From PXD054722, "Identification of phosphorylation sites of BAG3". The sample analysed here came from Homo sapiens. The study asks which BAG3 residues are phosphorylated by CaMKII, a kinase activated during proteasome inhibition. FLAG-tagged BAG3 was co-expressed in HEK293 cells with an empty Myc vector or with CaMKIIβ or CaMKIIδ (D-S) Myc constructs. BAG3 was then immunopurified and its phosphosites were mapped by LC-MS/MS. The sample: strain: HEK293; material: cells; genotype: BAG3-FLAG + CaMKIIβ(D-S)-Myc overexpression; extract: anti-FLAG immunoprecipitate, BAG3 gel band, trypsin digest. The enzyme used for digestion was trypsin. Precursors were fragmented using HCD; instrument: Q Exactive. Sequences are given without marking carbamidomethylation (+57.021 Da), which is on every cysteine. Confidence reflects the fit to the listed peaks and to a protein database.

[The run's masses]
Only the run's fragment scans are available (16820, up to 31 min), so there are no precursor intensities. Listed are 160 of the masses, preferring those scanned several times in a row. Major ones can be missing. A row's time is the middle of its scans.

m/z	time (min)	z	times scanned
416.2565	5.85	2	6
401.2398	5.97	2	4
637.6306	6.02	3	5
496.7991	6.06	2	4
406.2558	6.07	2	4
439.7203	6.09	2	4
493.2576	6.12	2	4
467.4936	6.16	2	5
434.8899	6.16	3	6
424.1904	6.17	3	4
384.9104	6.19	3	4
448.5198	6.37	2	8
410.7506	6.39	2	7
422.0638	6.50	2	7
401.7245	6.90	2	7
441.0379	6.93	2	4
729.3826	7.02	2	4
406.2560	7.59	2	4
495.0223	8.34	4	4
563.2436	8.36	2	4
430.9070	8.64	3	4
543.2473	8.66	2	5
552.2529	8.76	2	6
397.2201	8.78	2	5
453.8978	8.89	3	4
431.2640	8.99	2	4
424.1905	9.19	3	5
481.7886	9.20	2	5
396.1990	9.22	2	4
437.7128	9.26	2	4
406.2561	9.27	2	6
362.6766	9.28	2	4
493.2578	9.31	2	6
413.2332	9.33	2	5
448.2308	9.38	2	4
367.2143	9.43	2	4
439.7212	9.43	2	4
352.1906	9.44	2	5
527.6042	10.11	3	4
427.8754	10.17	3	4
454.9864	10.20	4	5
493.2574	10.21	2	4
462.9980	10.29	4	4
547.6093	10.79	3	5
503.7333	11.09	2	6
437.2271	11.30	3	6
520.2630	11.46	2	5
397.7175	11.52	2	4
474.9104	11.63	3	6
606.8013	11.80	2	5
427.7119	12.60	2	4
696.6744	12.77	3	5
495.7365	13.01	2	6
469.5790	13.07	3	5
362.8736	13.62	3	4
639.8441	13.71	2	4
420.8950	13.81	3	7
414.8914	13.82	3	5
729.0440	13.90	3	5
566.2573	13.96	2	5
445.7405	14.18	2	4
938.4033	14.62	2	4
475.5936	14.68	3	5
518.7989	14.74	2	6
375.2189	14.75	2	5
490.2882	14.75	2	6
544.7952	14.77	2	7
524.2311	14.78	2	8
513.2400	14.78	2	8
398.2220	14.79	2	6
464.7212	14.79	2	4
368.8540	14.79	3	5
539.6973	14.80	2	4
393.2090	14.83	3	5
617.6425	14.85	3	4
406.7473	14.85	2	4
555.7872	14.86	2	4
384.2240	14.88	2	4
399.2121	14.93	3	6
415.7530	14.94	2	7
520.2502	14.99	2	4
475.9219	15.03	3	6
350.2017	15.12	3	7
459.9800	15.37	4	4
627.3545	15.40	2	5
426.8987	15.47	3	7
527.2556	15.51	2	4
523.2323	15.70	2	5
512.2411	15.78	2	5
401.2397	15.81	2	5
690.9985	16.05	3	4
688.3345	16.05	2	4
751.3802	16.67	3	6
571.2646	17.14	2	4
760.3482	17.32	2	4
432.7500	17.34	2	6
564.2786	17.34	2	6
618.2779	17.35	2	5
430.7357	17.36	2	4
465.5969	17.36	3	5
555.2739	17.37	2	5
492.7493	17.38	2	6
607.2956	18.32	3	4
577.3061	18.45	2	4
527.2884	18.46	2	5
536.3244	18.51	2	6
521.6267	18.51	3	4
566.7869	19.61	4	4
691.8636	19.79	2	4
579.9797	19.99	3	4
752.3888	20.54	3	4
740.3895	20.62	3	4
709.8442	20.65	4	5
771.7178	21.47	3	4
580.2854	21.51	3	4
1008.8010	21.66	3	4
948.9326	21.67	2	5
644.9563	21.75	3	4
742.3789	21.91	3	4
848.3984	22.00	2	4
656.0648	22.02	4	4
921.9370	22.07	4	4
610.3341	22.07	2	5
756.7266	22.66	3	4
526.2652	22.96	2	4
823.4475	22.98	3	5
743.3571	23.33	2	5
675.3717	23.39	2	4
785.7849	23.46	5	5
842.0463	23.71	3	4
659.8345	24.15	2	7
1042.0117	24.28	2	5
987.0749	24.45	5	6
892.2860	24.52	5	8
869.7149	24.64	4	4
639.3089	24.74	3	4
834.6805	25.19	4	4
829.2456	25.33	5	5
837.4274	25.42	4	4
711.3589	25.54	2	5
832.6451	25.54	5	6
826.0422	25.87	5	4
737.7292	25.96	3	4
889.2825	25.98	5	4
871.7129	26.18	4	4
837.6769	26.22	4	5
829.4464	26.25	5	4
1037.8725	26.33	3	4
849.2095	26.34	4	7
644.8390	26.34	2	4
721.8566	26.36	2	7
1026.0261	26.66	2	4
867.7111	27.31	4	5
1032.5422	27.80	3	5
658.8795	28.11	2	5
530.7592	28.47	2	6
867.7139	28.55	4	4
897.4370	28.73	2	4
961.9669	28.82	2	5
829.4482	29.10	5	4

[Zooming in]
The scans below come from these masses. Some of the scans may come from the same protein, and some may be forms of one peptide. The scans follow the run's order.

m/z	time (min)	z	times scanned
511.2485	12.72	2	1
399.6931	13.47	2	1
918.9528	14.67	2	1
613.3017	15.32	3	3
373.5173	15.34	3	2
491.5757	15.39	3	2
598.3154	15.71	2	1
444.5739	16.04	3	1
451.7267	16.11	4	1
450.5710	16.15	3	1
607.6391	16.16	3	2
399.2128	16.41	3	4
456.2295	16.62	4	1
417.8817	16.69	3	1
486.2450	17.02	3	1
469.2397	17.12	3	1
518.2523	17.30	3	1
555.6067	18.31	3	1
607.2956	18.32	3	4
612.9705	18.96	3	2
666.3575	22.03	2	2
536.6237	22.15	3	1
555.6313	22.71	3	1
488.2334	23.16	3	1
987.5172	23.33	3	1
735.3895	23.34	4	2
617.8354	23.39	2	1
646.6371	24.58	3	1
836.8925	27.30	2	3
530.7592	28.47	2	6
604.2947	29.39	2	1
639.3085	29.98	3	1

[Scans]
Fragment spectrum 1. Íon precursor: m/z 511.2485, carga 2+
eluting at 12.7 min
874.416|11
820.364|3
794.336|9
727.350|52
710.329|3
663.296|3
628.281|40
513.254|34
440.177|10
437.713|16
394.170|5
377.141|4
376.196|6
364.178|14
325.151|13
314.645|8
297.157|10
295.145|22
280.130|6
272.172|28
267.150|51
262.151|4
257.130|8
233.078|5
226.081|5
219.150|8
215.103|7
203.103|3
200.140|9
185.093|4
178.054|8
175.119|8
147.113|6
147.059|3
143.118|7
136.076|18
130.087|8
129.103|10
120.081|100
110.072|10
Fragment ions:
175.12 → y1
262.15 → y2
376.20 → y3
513.25 → y4
257.13 → y4²⁺
628.28 → y5
314.65 → y5²⁺
727.35 → y6
364.18 → y6²⁺
874.42 → y7
437.71 → y7²⁺
295.15 → b2
710.33 → y6-NH3
267.15 → a2
215.10 → internal VD
110.07 → imm. H
120.08 → imm. F
Best match: FFVDHNSR
Assignment confidence: 99%

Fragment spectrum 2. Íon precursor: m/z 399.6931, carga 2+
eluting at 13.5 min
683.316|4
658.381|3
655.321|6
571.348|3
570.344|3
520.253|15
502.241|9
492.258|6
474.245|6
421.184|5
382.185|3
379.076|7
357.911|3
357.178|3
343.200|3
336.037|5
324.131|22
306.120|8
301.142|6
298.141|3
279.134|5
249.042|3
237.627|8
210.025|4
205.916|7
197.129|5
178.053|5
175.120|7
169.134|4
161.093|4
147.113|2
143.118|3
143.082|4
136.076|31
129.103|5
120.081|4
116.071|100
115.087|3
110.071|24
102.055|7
Fragment ions:
116.07 → y1
279.13 → y2
324.13 → b3
421.18 → b4
520.25 → b5
683.32 → b6
306.12 → b3-H2O
502.24 → b5-H2O
102.06 → a1
492.26 → a5
655.32 → a6
169.13 → internal PV-CO
197.13 → internal PV
110.07 → imm. H
136.08 → imm. Y
Best match: EGHPVYP
Assignment confidence: 90%

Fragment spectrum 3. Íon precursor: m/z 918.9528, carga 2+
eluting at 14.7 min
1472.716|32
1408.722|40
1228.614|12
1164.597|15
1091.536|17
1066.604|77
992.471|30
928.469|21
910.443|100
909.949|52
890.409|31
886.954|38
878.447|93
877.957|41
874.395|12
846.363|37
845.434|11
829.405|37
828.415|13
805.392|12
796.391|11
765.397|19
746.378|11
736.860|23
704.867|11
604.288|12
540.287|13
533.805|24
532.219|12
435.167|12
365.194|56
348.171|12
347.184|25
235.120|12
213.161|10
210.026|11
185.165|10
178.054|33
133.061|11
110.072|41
Fragment ions:
604.29 → y5
829.41 → y7
992.47 → y8
1091.54 → y9
1472.72 → y12
736.86 → y12²⁺
805.39 → y13²⁺
365.19 → b3
746.38 → b6
845.43 → b7
540.29 → y5-CH4SO
928.47 → y8-CH4SO
1164.60 → y10-CH4SO
1408.72 → y12-CH4SO
704.87 → y12-CH4SO²⁺
347.18 → b3-H2O
348.17 → b3-NH3
828.42 → b7-NH3
886.95 → prec-CH4SO²⁺
909.95 → prec-H2O²⁺
910.44 → prec-NH3²⁺
235.12 → internal HP
110.07 → imm. H
Best match: QVHPFHVYPQPGM[+15.9949]QR
Assignment confidence: 90%

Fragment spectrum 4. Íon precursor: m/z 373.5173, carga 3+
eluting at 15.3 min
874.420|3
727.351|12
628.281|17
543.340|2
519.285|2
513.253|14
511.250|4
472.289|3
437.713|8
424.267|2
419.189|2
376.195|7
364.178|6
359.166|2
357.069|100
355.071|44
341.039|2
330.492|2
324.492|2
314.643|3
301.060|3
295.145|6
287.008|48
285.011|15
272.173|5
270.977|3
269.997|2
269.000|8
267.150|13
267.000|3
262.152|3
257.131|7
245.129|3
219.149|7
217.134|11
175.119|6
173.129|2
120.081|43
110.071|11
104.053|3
Compared with scan 1, the neutral mass is about 97.05 Da heavier. The peaks in common include that scan's y4, y4²⁺, y5, y5²⁺, y6, y6²⁺, y7 and y7²⁺.
Fragment ions:
175.12 → y1
262.15 → y2
376.20 → y3
513.25 → y4
257.13 → y4²⁺
628.28 → y5
314.64 → y5²⁺
727.35 → y6
364.18 → y6²⁺
874.42 → y7
437.71 → y7²⁺
511.25 → y8²⁺
245.13 → b2
359.17 → y3-NH3
217.13 → a2
110.07 → imm. H
120.08 → imm. F
Best match: PFFVDHNSR
Assignment confidence: 99%

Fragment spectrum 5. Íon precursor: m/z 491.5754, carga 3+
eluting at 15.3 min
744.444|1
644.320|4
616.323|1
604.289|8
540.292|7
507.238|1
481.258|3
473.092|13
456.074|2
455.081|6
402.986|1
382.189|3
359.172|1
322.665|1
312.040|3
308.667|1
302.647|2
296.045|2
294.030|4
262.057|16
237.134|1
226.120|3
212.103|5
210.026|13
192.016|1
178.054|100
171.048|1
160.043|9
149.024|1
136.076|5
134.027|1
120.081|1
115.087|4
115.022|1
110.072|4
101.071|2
Compared with scan 3, this peptide measures about 364.19 Da lighter. The peaks in common include scan 3's y5. Shifted by that mass: scan 3's b6 to 382.19 (b3 here), b7 to 481.26 (b4 here).
Fragment ions:
507.24 → y4
604.29 → y5
302.65 → y5²⁺
382.19 → b3
481.26 → b4
644.32 → b5
322.67 → b5²⁺
540.29 → y5-CH4SO
616.32 → a5
101.07 → imm. Q
110.07 → imm. H
120.08 → imm. F
136.08 → imm. Y
Best match: PFHVYPQPGM[+15.9949]QR
Assignment confidence: 75%
Could also be: something else, 25%

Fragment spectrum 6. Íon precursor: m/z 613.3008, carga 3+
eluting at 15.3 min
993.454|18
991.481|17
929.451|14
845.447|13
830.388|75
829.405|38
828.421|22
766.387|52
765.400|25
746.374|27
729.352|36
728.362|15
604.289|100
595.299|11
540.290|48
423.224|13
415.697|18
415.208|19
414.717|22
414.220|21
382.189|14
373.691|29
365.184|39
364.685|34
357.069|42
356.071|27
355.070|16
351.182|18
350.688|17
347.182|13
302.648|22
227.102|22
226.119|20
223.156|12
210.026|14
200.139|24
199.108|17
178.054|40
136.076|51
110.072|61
Relative to scan 3, this peptide measures about 0.99 Da heavier. Shared peaks include scan 3's b6, b7 and y5. Moved by the same mass: that scan's y7 to 830.39, y8 to 993.45.
Fragment ions:
604.29 → y5
302.65 → y5²⁺
830.39 → y7
415.70 → y7²⁺
993.45 → y8
746.37 → b6
373.69 → b6²⁺
845.45 → b7
423.22 → b7²⁺
540.29 → y5-CH4SO
766.39 → y7-CH4SO
929.45 → y8-CH4SO
347.18 → b3-H2O
728.36 → b6-H2O
729.35 → b6-NH3
364.69 → b6-H2O²⁺
365.18 → b6-NH3²⁺
828.42 → b7-NH3
414.22 → b7-H2O²⁺
414.72 → b7-NH3²⁺
991.48 → b8-NH3
200.14 → a2
199.11 → internal PQ[+0.9840]-CO
227.10 → internal PQ[+0.9840]
382.19 → internal HPF
110.07 → imm. H
136.08 → imm. Y
Best match: QVHPFHVYPQ[+0.9840]PGM[+15.9949]QR
Assignment confidence: 70%
Could also be: something else, 30%

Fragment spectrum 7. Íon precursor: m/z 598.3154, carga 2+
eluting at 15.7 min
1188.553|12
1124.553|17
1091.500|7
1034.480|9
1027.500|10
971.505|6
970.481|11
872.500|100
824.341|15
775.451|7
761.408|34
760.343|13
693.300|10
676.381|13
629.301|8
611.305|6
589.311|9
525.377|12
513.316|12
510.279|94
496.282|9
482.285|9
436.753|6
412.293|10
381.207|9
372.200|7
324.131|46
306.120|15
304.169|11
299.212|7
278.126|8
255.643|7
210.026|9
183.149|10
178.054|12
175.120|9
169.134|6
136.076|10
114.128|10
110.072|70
Compared with scan 2, the neutral mass is about 397.24 Da heavier. The peaks in common include scan 2's b3. Shifted by that mass: that scan's y1 to 513.32 (y4 here), y2 to 676.38 (y5 here).
Fragment ions:
175.12 → y1
513.32 → y4
676.38 → y5
775.45 → y6
872.50 → y7
436.75 → y7²⁺
324.13 → b3
496.28 → y4-NH3
306.12 → b3-H2O
589.31 → prec-H2O²⁺
110.07 → imm. H
136.08 → imm. Y
Best match: EGHPVYPQLR
Assignment confidence: 99%

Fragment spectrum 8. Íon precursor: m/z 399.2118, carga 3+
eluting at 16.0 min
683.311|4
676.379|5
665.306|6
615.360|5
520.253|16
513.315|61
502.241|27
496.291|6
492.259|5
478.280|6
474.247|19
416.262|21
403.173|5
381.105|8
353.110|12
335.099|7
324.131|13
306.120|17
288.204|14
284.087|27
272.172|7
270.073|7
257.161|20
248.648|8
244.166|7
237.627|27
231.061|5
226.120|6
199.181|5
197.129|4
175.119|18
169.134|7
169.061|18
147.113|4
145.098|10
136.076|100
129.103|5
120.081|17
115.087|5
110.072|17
The same neutral mass as scan 7, in a different charge state and at about the same time. Recurring here: that scan's b3, y1, y4 and y5.
Fragment ions:
175.12 → y1
288.20 → y2
416.26 → y3
513.32 → y4
257.16 → y4²⁺
676.38 → y5
324.13 → b3
520.25 → b5
683.31 → b6
496.29 → y4-NH3
248.65 → y4-NH3²⁺
169.06 → b2-H2O
306.12 → b3-H2O
403.17 → b4-H2O
502.24 → b5-H2O
665.31 → b6-H2O
492.26 → a5
169.13 → internal PV-CO
197.13 → internal PV
226.12 → internal PQ
110.07 → imm. H
136.08 → imm. Y
Best match: EGHPVYPQLR
Assignment confidence: 99%

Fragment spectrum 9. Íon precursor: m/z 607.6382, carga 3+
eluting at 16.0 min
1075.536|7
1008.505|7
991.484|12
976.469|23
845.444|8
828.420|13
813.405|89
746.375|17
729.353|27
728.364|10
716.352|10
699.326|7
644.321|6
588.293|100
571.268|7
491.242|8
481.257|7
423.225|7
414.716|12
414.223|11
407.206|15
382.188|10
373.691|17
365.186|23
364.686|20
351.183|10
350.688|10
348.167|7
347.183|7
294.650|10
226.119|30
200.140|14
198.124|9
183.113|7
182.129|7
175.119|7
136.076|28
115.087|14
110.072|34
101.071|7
Compared with scan 3, the neutral mass is about 16.00 Da lighter. Recurring here: that scan's b6 and b7. Shifted by that mass: that scan's y5 to 588.29, y7 to 813.41, y8 to 976.47, y9 to 1075.54.
Fragment ions:
175.12 → y1
491.24 → y4
588.29 → y5
294.65 → y5²⁺
716.35 → y6
813.41 → y7
407.21 → y7²⁺
976.47 → y8
1075.54 → y9
746.38 → b6
373.69 → b6²⁺
845.44 → b7
423.23 → b7²⁺
1008.51 → b8
571.27 → y5-NH3
699.33 → y6-NH3
347.18 → b3-H2O
348.17 → b3-NH3
728.36 → b6-H2O
729.35 → b6-NH3
364.69 → b6-H2O²⁺
828.42 → b7-NH3
414.22 → b7-H2O²⁺
414.72 → b7-NH3²⁺
991.48 → b8-NH3
101.07 → a1
200.14 → a2
198.12 → internal PQ-CO
226.12 → internal PQ
382.19 → internal HPF
481.26 → internal VHPF
644.32 → internal PFHVY
110.07 → imm. H
136.08 → imm. Y
Best match: QVHPFHVYPQPGMQR
Assignment confidence: 99%

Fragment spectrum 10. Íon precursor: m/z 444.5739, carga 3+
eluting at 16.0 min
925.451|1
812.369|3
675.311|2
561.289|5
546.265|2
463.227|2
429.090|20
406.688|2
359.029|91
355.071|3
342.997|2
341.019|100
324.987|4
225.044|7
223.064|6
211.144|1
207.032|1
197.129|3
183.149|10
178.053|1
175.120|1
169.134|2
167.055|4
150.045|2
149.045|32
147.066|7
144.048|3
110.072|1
Fragment ions:
175.12 → y1
546.27 → y5
675.31 → y6
812.37 → y7
406.69 → y7²⁺
925.45 → y8
463.23 → y8²⁺
561.29 → y10²⁺
211.14 → b2
183.15 → a2
110.07 → imm. H
Best match: PIPVLHEGAENR
Assignment confidence: 90%

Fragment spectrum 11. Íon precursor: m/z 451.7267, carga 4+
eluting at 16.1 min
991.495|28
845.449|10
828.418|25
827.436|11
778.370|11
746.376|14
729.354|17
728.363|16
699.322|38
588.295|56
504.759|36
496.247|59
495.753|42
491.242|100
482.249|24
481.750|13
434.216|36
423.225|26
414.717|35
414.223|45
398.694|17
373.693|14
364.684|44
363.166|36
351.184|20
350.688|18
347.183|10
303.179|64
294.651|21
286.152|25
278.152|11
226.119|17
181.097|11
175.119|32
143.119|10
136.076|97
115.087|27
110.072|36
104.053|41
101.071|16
Relative to scan 9, the neutral mass is about 17.02 Da lighter. Recurring here: that scan's y1, y4, y5 and y5²⁺. Moved by the same mass, divided by the ion's charge: that scan's b6 to 729.35, b7 to 828.42, b7²⁺ to 414.72, b8 to 991.50.
Fragment ions:
175.12 → y1
303.18 → y2
434.22 → y3
491.24 → y4
588.30 → y5
294.65 → y5²⁺
729.35 → b6
828.42 → b7
414.72 → b7²⁺
991.50 → b8
496.25 → b8²⁺
286.15 → y2-NH3
699.32 → y6-NH3
398.69 → y7-NH3²⁺
226.12 → internal PQ
101.07 → imm. Q
104.05 → imm. M
110.07 → imm. H
136.08 → imm. Y
Best match: [-17.0265]-QVHPFHVYPQPGMQR
Assignment confidence: 99%

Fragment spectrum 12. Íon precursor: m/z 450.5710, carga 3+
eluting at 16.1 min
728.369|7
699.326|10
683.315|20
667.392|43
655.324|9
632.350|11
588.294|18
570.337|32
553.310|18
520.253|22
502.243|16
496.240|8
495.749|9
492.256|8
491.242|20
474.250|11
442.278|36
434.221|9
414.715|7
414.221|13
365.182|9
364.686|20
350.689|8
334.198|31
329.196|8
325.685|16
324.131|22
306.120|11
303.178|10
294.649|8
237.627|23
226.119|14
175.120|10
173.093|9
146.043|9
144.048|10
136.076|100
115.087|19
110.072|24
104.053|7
Compared with scan 7, this peptide measures about 154.07 Da heavier. The peaks in common include that scan's b3. Moved by the same mass: scan 7's y1 to 329.20 (y3 here), y4 to 667.39 (y6 here).
Fragment ions:
173.09 → y2
329.20 → y3
442.28 → y4
570.34 → y5
667.39 → y6
334.20 → y6²⁺
324.13 → b3
520.25 → b5
683.32 → b6
553.31 → y5-NH3
325.69 → y6-NH3²⁺
306.12 → b3-H2O
502.24 → b5-H2O
492.26 → a5
655.32 → a6
226.12 → internal PQ
110.07 → imm. H
136.08 → imm. Y
Best match: EGHPVYPQLRPG
Assignment confidence: 99%

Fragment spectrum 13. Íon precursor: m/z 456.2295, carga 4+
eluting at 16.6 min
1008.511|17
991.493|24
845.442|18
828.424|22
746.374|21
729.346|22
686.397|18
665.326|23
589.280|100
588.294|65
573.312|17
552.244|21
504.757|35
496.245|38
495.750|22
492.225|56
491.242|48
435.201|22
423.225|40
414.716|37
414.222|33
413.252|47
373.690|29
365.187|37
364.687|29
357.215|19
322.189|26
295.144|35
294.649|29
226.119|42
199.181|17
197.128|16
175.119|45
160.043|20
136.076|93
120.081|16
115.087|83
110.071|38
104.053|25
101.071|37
Fragment ions:
175.12 → y1
491.24 → y4
588.29 → y5
294.65 → y5²⁺
746.37 → b6
373.69 → b6²⁺
845.44 → b7
423.23 → b7²⁺
1008.51 → b8
504.76 → b8²⁺
729.35 → b6-NH3
364.69 → b6-H2O²⁺
828.42 → b7-NH3
414.22 → b7-H2O²⁺
414.72 → b7-NH3²⁺
495.75 → b8-H2O²⁺
496.25 → b8-NH3²⁺
101.07 → a1
226.12 → internal PQ
104.05 → imm. M
110.07 → imm. H
120.08 → imm. F
136.08 → imm. Y
365.19 → b6-H2O²⁺ iso1
Best match: QVHPFHVYPQPGMQR with an M+1 precursor
Assignment confidence: 65%
Could also be: QVHPFHVYPQPGMQ[+0.9840]R, 20%; something else, 15%

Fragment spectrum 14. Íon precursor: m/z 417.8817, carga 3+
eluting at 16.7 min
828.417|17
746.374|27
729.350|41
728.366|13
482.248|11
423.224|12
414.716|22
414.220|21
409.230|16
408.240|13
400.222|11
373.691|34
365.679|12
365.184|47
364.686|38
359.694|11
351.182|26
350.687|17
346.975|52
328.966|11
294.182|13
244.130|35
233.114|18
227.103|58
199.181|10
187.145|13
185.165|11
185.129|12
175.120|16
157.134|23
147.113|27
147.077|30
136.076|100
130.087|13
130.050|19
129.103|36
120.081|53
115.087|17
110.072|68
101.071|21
Against scan 9, this peptide measures about 569.27 Da lighter. The peaks in common include scan 9's b6, b6²⁺ and b7²⁺. Shifted by that mass: scan 9's y7 to 244.13 (y2 here).
Fragment ions:
147.08 → y1
244.13 → y2
746.37 → b6
373.69 → b6²⁺
423.22 → b7²⁺
130.05 → y1-NH3
227.10 → y2-NH3
728.37 → b6-H2O
729.35 → b6-NH3
364.69 → b6-H2O²⁺
828.42 → b7-NH3
414.22 → b7-H2O²⁺
414.72 → b7-NH3²⁺
101.07 → a1
110.07 → imm. H
120.08 → imm. F
136.08 → imm. Y
Best match: QVHPFHVYPQ
Assignment confidence: 75%
Could also be: something else, 25%

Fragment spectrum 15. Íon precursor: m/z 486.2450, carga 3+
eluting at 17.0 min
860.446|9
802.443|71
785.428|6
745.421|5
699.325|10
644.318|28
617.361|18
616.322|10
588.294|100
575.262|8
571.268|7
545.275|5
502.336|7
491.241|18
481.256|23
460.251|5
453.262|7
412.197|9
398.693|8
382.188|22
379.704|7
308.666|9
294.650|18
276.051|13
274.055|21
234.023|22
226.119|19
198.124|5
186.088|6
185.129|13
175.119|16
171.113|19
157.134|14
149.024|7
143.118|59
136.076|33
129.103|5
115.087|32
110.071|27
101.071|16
Relative to scan 9, the neutral mass is about 364.18 Da lighter. Shared peaks include scan 9's y1, y4, y5 and y5²⁺. Moved by the same mass: that scan's b6 to 382.19 (b3 here), b7 to 481.26 (b4 here), b8 to 644.32 (b5 here).
Fragment ions:
175.12 → y1
491.24 → y4
588.29 → y5
294.65 → y5²⁺
382.19 → b3
481.26 → b4
644.32 → b5
571.27 → y5-NH3
699.33 → y6-NH3
398.69 → y7-NH3²⁺
453.26 → a4
616.32 → a5
198.12 → internal PQ-CO
226.12 → internal PQ
101.07 → imm. Q
110.07 → imm. H
136.08 → imm. Y
Best match: PFHVYPQPGMQR
Assignment confidence: 99%

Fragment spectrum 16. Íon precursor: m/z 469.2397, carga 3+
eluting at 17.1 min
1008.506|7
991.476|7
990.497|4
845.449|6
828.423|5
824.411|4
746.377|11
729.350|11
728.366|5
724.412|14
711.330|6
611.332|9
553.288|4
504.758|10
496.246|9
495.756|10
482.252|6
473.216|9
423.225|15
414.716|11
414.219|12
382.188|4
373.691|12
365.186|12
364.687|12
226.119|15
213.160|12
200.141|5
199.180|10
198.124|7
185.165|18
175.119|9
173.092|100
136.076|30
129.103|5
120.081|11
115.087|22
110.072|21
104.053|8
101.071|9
Compared with scan 9, the neutral mass is about 415.20 Da lighter. Shared peaks include that scan's b6, b6²⁺, b7, b7²⁺ and b8. Moved by the same mass: scan 9's y5 to 173.09 (y2 here).
Fragment ions:
173.09 → y2
746.38 → b6
373.69 → b6²⁺
845.45 → b7
423.23 → b7²⁺
1008.51 → b8
504.76 → b8²⁺
553.29 → b9²⁺
728.37 → b6-H2O
729.35 → b6-NH3
364.69 → b6-H2O²⁺
828.42 → b7-NH3
414.22 → b7-H2O²⁺
414.72 → b7-NH3²⁺
990.50 → b8-H2O
991.48 → b8-NH3
495.76 → b8-H2O²⁺
496.25 → b8-NH3²⁺
101.07 → a1
200.14 → a2
198.12 → internal PQ-CO
226.12 → internal PQ
382.19 → internal HPF
110.07 → imm. H
120.08 → imm. F
136.08 → imm. Y
Best match: QVHPFHVYPQPG
Assignment confidence: 99%

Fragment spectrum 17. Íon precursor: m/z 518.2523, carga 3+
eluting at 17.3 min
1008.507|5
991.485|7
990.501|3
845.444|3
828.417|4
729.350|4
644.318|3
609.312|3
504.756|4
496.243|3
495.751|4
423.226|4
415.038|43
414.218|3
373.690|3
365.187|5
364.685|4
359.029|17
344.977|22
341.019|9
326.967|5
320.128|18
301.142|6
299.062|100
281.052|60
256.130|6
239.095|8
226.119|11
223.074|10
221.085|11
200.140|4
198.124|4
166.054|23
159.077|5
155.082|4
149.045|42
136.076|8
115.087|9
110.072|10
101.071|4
Against scan 16, this peptide measures about 147.04 Da heavier. The peaks in common include that scan's b6²⁺, b7, b7²⁺, b8 and b8²⁺. Shifted by that mass: scan 16's y2 to 320.13 (y3 here).
Fragment ions:
166.05 → y1
223.07 → y2
320.13 → y3
609.31 → b5
373.69 → b6²⁺
845.44 → b7
423.23 → b7²⁺
1008.51 → b8
504.76 → b8²⁺
159.08 → y2-CH4SO
256.13 → y3-CH4SO
729.35 → b6-NH3
364.69 → b6-H2O²⁺
828.42 → b7-NH3
414.22 → b7-H2O²⁺
990.50 → b8-H2O
991.49 → b8-NH3
495.75 → b8-H2O²⁺
496.24 → b8-NH3²⁺
101.07 → a1
200.14 → a2
644.32 → internal PFHVY
110.07 → imm. H
136.08 → imm. Y
Best match: QVHPFHVYPQPGM[+15.9949]
Assignment confidence: 99%

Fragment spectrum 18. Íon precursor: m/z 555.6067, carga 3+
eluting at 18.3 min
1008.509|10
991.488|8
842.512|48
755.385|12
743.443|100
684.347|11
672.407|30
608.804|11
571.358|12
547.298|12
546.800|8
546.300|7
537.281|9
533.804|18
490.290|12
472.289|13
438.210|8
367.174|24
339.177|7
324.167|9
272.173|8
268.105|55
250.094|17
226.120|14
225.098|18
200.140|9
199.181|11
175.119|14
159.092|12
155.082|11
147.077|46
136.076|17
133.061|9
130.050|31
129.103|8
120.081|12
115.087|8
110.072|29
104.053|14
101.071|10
Fragment ions:
147.08 → y1
1008.51 → b8
130.05 → y1-NH3
991.49 → b8-NH3
608.80 → b10-NH3²⁺
101.07 → a1
200.14 → a2
104.05 → imm. M
110.07 → imm. H
120.08 → imm. F
136.08 → imm. Y
Best match: QVHPFHVYPQPGMQ
Assignment confidence: 50%
Could also be: something else, 50%

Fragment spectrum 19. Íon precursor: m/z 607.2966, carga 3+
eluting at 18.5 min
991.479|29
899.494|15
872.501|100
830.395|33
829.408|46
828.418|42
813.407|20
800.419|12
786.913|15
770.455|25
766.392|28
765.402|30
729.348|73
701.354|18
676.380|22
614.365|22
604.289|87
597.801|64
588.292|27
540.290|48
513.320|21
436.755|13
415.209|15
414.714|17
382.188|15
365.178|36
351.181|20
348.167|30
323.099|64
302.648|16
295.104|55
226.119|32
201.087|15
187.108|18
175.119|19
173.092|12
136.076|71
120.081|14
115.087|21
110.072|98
Relative to scan 11, this peptide measures about 15.99 Da heavier. The peaks in common include that scan's b6, b7, b7²⁺, b8 and y1. Shifted by that mass, divided by the ion's charge: that scan's y5 to 604.29, y5²⁺ to 302.65.
Fragment ions:
175.12 → y1
604.29 → y5
302.65 → y5²⁺
829.41 → y7
348.17 → b3
729.35 → b6
365.18 → b6²⁺
828.42 → b7
414.71 → b7²⁺
991.48 → b8
540.29 → y5-CH4SO
765.40 → y7-CH4SO
701.35 → a6
800.42 → a7
226.12 → internal PQ
382.19 → internal HPF
110.07 → imm. H
120.08 → imm. F
136.08 → imm. Y
Best match: [-17.0265]-QVHPFHVYPQPGM[+15.9949]QR
Assignment confidence: 90%

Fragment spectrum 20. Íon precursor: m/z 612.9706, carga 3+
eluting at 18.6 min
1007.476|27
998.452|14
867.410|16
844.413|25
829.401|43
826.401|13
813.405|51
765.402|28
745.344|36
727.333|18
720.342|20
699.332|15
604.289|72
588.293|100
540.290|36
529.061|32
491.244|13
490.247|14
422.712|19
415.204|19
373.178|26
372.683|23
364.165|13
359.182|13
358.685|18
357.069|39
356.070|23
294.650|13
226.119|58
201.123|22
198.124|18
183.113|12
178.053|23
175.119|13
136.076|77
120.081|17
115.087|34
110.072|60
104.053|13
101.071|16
Relative to scan 9, the neutral mass is about 16.00 Da heavier. Recurring here: that scan's y1, y4, y5, y5²⁺ and y7.
Fragment ions:
175.12 → y1
491.24 → y4
588.29 → y5
294.65 → y5²⁺
813.41 → y7
699.33 → y6-NH3
720.34 → y12-NH3²⁺
364.17 → b3-NH3
745.34 → b6-NH3
372.68 → b6-H2O²⁺
373.18 → b6-NH3²⁺
844.41 → b7-NH3
422.71 → b7-NH3²⁺
1007.48 → b8-NH3
101.07 → a1
198.12 → internal PQ-CO
226.12 → internal PQ
104.05 → imm. M
110.07 → imm. H
120.08 → imm. F
136.08 → imm. Y
Best match: QVH[+15.9949]PFHVYPQPGMQR
Assignment confidence: 60%
Could also be: QVHPFH[+15.9949]VYPQPGMQR, 20%; QVHP[+15.9949]FHVYPQPGMQR, 5%; something else, 15%

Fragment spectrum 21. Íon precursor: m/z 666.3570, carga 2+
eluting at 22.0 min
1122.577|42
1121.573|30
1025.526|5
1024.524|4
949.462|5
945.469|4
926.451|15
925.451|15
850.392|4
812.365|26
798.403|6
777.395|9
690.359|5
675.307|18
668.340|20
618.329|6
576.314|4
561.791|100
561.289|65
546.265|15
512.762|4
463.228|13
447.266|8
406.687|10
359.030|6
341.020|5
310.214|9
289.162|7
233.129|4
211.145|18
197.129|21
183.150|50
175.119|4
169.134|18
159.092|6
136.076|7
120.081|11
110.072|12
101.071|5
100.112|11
The same neutral mass as scan 10, in a different charge state, but 6 min later. Recurring here: that scan's y1, y5, y6, y7, y7²⁺, y8, y8²⁺ and y10²⁺.
Fragment ions:
175.12 → y1
289.16 → y2
546.27 → y5
675.31 → y6
812.37 → y7
406.69 → y7²⁺
925.45 → y8
463.23 → y8²⁺
1024.52 → y9
512.76 → y9²⁺
1121.57 → y10
561.29 → y10²⁺
211.15 → b2
183.15 → a2
169.13 → internal PV-CO
197.13 → internal PV
310.21 → internal IPV
576.31 → internal PVLHE
110.07 → imm. H
926.45 → y8 iso1
1122.58 → y10 iso1
Best match: PIPVLHEGAENR
Assignment confidence: 99%

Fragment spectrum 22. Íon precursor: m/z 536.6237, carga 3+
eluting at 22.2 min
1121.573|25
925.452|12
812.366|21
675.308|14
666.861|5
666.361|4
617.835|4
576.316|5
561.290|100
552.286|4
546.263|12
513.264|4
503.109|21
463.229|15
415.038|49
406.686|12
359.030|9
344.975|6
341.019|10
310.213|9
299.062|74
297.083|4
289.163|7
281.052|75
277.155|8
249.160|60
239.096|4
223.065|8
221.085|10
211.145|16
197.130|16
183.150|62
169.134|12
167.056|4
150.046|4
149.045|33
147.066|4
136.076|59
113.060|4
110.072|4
Compared with scan 10, this peptide measures about 276.15 Da heavier. The peaks in common include that scan's y5, y6, y7, y7²⁺, y8, y8²⁺ and y10²⁺.
Fragment ions:
289.16 → y2
546.26 → y5
675.31 → y6
812.37 → y7
406.69 → y7²⁺
925.45 → y8
463.23 → y8²⁺
1121.57 → y10
561.29 → y10²⁺
617.84 → y11²⁺
666.36 → y12²⁺
277.16 → b2
552.29 → y10-H2O²⁺
249.16 → a2
169.13 → internal PV-CO
183.15 → internal IP-CO
197.13 → internal PV
211.15 → internal IP
310.21 → internal IPV
576.32 → internal PVLHE
110.07 → imm. H
136.08 → imm. Y
666.86 → y12²⁺ iso1
Best match: YIPIPVLHEGAENR
Assignment confidence: 99%

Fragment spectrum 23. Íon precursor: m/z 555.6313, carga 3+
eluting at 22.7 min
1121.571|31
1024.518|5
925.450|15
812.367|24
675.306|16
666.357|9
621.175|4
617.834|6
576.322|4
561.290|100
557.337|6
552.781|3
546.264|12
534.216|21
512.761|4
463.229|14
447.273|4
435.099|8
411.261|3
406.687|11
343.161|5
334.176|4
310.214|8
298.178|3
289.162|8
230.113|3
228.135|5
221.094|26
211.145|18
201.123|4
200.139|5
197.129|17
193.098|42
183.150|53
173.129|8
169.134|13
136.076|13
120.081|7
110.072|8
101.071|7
Relative to scan 22, the neutral mass is about 57.02 Da heavier. The peaks in common include scan 22's y7, y7²⁺, y8, y8²⁺, y10, y10²⁺, y11²⁺ and y12²⁺. Shifted by that mass: scan 22's b2 to 334.18 (b3 here).
Fragment ions:
289.16 → y2
546.26 → y5
675.31 → y6
812.37 → y7
406.69 → y7²⁺
925.45 → y8
463.23 → y8²⁺
1024.52 → y9
512.76 → y9²⁺
1121.57 → y10
561.29 → y10²⁺
617.83 → y11²⁺
666.36 → y12²⁺
221.09 → b2
334.18 → b3
552.78 → y10-NH3²⁺
193.10 → a2
169.13 → internal PV-CO
183.15 → internal IP-CO
197.13 → internal PV
211.15 → internal IP
310.21 → internal IPV
447.27 → internal PVLH
110.07 → imm. H
136.08 → imm. Y
Best match: GYIPIPVLHEGAENR
Assignment confidence: 99%

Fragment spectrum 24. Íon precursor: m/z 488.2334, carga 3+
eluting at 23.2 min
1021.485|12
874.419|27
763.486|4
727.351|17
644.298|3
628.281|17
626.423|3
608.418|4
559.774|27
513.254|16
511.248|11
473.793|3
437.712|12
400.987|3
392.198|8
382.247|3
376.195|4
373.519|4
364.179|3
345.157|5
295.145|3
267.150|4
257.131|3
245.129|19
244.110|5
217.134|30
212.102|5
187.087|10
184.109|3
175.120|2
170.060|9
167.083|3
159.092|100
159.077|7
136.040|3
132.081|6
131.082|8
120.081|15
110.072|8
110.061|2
Against scan 4, the neutral mass is about 344.15 Da heavier. The peaks in common include that scan's y4, y4²⁺, y5, y6, y6²⁺, y7, y7²⁺ and y8²⁺.
Fragment ions:
175.12 → y1
376.20 → y3
513.25 → y4
257.13 → y4²⁺
628.28 → y5
727.35 → y6
364.18 → y6²⁺
874.42 → y7
437.71 → y7²⁺
1021.49 → y8
511.25 → y8²⁺
559.77 → y9²⁺
373.52 → y9³⁺
159.08 → b2
345.16 → b3
644.30 → y10-NH3²⁺
131.08 → a2
217.13 → internal PF-CO
244.11 → internal GW
245.13 → internal PF
267.15 → internal FF-CO
295.15 → internal FF
392.20 → internal PFF
110.07 → imm. H
120.08 → imm. F
159.09 → imm. W
Best match: TGWPFFVDHNSR
Assignment confidence: 99%

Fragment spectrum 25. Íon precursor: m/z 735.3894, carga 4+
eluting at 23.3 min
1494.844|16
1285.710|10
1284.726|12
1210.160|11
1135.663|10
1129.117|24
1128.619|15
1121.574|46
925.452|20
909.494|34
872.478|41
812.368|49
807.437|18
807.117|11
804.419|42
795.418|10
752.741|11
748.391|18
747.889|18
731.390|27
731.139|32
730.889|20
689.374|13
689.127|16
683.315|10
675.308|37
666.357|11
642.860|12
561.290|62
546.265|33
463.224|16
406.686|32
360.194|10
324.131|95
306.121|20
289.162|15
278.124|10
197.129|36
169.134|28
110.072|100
Relative to scan 23, this peptide measures about 1273.66 Da heavier. The peaks in common include scan 23's y5, y6, y7, y7²⁺, y8, y8²⁺, y10 and y10²⁺.
Fragment ions:
289.16 → y2
546.27 → y5
675.31 → y6
812.37 → y7
406.69 → y7²⁺
925.45 → y8
463.22 → y8²⁺
1121.57 → y10
561.29 → y10²⁺
1128.62 → y20²⁺
752.74 → y20³⁺
1210.16 → y21²⁺
872.48 → y23³⁺
324.13 → b3
683.32 → b6
666.36 → b12²⁺
747.89 → b13²⁺
804.42 → b14²⁺
909.49 → b16²⁺
306.12 → b3-H2O
795.42 → b14-H2O²⁺
730.89 → prec-H2O⁴⁺
731.14 → prec-NH3⁴⁺
169.13 → internal PV-CO
197.13 → internal PV
360.19 → internal PVY
110.07 → imm. H
731.39 → prec-NH3⁴⁺ iso1
748.39 → b13²⁺ iso1
1129.12 → y20²⁺ iso1
Best match: EGHPVYPQLRPGYIPIPVLHEGAENR
Assignment confidence: 90%

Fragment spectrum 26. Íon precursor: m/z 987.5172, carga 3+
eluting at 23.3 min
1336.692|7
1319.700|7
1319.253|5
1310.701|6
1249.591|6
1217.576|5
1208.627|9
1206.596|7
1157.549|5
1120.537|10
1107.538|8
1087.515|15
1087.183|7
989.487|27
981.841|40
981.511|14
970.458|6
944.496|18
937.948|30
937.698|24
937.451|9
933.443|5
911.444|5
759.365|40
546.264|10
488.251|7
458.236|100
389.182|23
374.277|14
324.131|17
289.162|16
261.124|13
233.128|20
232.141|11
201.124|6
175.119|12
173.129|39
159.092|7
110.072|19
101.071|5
Fragment ions: nothing assigned
Best match: no peptide assigned

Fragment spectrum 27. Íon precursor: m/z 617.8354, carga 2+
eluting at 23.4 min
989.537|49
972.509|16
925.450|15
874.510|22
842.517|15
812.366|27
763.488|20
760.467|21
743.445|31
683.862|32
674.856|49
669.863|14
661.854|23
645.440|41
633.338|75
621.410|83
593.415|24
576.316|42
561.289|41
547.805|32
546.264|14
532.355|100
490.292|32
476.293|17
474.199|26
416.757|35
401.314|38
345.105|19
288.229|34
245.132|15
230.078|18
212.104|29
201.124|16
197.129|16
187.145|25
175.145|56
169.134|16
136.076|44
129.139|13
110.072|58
Relative to scan 21, the neutral mass is about 97.04 Da lighter. Shared peaks include scan 21's y5, y7, y8 and y10²⁺.
Fragment ions:
546.26 → y5
812.37 → y7
925.45 → y8
561.29 → y10²⁺
110.07 → imm. H
Best match: IPVLHEGAENR
Assignment confidence: 60%
Could also be: something else, 40%

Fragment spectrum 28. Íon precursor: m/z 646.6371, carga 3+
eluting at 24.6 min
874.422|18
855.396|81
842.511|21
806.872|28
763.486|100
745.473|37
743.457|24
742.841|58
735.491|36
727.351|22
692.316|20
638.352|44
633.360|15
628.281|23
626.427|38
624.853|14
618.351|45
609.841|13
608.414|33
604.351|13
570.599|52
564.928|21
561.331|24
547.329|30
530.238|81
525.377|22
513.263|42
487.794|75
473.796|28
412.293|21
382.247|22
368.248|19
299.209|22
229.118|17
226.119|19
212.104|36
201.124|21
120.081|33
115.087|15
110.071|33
Fragment ions: nothing assigned
Best match: no confident match

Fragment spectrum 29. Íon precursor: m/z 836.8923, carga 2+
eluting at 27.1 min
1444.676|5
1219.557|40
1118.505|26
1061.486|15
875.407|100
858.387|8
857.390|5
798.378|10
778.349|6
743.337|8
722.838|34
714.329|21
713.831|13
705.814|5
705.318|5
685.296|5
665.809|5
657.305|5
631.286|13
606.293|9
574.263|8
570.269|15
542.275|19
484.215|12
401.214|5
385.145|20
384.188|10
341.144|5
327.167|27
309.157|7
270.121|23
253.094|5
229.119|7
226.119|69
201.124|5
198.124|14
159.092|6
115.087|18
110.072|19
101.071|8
Fragment ions:
270.12 → y2
385.15 → y3
484.22 → y4
631.29 → y5
778.35 → y6
875.41 → y7
1061.49 → y8
1118.51 → y9
1219.56 → y10
1444.68 → y12
722.84 → y12²⁺
229.12 → b2
798.38 → b7
253.09 → y2-NH3
857.39 → y7-H2O
858.39 → y7-NH3
713.83 → y12-H2O²⁺
714.33 → y12-NH3²⁺
201.12 → a2
198.12 → internal PQ-CO
226.12 → internal PQ
309.16 → internal PQT-H2O
327.17 → internal PQT
341.14 → internal DPQ
384.19 → internal PQTG
570.27 → internal PQTGW
606.29 → internal PFFVD
101.07 → imm. Q
110.07 → imm. H
159.09 → imm. W
Best match: IDPQTGWPFFVDHN
Assignment confidence: 99%

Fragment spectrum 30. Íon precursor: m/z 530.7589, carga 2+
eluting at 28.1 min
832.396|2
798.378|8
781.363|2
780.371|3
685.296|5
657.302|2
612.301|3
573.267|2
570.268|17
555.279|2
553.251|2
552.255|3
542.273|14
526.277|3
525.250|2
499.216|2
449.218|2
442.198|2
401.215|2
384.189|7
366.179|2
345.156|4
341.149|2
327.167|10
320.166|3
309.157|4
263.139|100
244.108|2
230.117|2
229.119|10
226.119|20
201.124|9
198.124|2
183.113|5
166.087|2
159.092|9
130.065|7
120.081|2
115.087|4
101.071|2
Relative to scan 29, this peptide measures about 612.27 Da lighter. Shared peaks include that scan's b2 and b7. Shifted by that mass: that scan's y6 to 166.09 (y1 here), y7 to 263.14 (y2 here), y8 to 449.22 (y3 here), y12 to 832.40 (y7 here).
Fragment ions:
166.09 → y1
263.14 → y2
449.22 → y3
832.40 → y7
229.12 → b2
555.28 → b5
612.30 → b6
798.38 → b7
780.37 → b7-H2O
781.36 → b7-NH3
201.12 → a2
198.12 → internal PQ-CO
226.12 → internal PQ
244.11 → internal GW
309.16 → internal PQT-H2O
327.17 → internal PQT
341.15 → internal DPQ
345.16 → internal TGW
384.19 → internal PQTG
570.27 → internal PQTGW
101.07 → imm. Q
120.08 → imm. F
159.09 → imm. W
Best match: IDPQTGWPF
Assignment confidence: 99%

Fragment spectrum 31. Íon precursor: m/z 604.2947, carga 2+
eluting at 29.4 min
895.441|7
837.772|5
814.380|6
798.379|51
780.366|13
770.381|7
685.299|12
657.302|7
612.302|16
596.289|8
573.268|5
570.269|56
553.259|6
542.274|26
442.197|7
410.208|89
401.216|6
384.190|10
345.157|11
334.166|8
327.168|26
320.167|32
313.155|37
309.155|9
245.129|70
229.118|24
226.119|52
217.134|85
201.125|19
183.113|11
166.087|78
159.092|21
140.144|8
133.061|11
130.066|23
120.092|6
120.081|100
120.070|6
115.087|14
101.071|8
Relative to scan 30, the neutral mass is about 147.07 Da heavier. Shared peaks include that scan's b2, b6, b7 and y1. Shifted by that mass: scan 30's y2 to 410.21 (y3 here), y3 to 596.29 (y4 here).
Fragment ions:
166.09 → y1
313.16 → y2
410.21 → y3
596.29 → y4
229.12 → b2
612.30 → b6
798.38 → b7
895.44 → b8
780.37 → b7-H2O
201.13 → a2
770.38 → a7
217.13 → internal PF-CO
226.12 → internal PQ
245.13 → internal PF
309.16 → internal PQT-H2O
327.17 → internal PQT
345.16 → internal TGW
384.19 → internal PQTG
442.20 → internal DPQT
570.27 → internal PQTGW
101.07 → imm. Q
120.08 → imm. F
159.09 → imm. W
Best match: IDPQTGWPFF
Assignment confidence: 99%

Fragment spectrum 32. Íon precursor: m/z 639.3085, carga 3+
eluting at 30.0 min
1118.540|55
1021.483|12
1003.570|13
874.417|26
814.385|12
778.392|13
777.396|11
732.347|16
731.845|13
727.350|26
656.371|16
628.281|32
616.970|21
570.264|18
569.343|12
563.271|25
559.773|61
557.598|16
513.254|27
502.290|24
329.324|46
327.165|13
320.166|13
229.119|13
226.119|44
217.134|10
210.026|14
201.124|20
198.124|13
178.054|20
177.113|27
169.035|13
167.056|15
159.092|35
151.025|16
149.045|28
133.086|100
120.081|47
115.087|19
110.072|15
Against scan 29, the neutral mass is about 243.13 Da heavier. Shared peaks include scan 29's b2. Shifted by that mass: that scan's y2 to 513.25 (y4 here), y3 to 628.28 (y5 here), y4 to 727.35 (y6 here), y5 to 874.42 (y7 here), y6 to 1021.48 (y8 here).
Fragment ions:
513.25 → y4
628.28 → y5
727.35 → y6
874.42 → y7
1021.48 → y8
1118.54 → y9
559.77 → y9²⁺
731.85 → y12²⁺
563.27 → y14³⁺
229.12 → b2
201.12 → a2
327.17 → internal PQT
570.26 → internal PQTGW
110.07 → imm. H
120.08 → imm. F
159.09 → imm. W
732.35 → y12²⁺ iso1
Best match: IDPQTGWPFFVDHNSR
Assignment confidence: 99%

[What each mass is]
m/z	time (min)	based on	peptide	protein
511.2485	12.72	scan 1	FFVDHNSR	BAG3 (or a close relative)
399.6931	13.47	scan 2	EGHPVYP	BAG3
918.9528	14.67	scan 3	QVHPFHVYPQPGM[+15.9949]QR	BAG3
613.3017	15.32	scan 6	QVHPFHVYPQ[+0.9840]PGM[+15.9949]QR (uncertain)	BAG3, if the peptide is right
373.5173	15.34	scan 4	PFFVDHNSR	BAG3
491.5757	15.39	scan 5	PFHVYPQPGM[+15.9949]QR (uncertain)	BAG3, if the peptide is right
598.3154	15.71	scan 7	EGHPVYPQLR	BAG3
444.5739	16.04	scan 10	PIPVLHEGAENR	BAG3
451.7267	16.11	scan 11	[-17.0265]-QVHPFHVYPQPGMQR	BAG3
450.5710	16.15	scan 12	EGHPVYPQLRPG	BAG3
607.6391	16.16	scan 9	QVHPFHVYPQPGMQR	BAG3
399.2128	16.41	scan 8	EGHPVYPQLR	BAG3
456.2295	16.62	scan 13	QVHPFHVYPQPGMQR with an M+1 precursor (uncertain)	BAG3
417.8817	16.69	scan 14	QVHPFHVYPQ (uncertain)	BAG3, if the peptide is right
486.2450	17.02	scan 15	PFHVYPQPGMQR	BAG3
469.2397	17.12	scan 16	QVHPFHVYPQPG	BAG3
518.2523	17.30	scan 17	QVHPFHVYPQPGM[+15.9949]	BAG3
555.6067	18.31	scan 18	QVHPFHVYPQPGMQ (uncertain)	BAG3, if the peptide is right
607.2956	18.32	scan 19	[-17.0265]-QVHPFHVYPQPGM[+15.9949]QR	BAG3
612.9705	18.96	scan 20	QVH[+15.9949]PFHVYPQPGMQR (site uncertain)	BAG3
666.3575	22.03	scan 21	PIPVLHEGAENR	BAG3
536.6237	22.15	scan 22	YIPIPVLHEGAENR	BAG3
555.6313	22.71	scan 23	GYIPIPVLHEGAENR	BAG3
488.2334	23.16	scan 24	TGWPFFVDHNSR	BAG3
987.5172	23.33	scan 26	unknown	-
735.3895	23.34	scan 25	EGHPVYPQLRPGYIPIPVLHEGAENR	BAG3
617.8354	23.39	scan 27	IPVLHEGAENR (uncertain)	BAG3, if the peptide is right
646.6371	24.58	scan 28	unknown	-
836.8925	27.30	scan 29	IDPQTGWPFFVDHN	BAG3
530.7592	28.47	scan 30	IDPQTGWPF	BAG3
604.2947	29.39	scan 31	IDPQTGWPFF	BAG3
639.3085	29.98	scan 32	IDPQTGWPFFVDHNSR	BAG3

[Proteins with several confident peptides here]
- Scans 1, 2, 3, 4, 7, 8, 9, 10, 11, 12, 13, 15, 16, 17, 19, 20, 21, 22, 23, 24, 25, 29, 30, 31 and 32: 18 peptides of BAG family molecular chaperone regulator 3 (BAG3, O95817). These scans cover residues 30-45 and 81-121 of its 575 residues. 1 of the peptides could also come from a close relative. Scans 5, 6, 14, 18 and 27 may belong here too.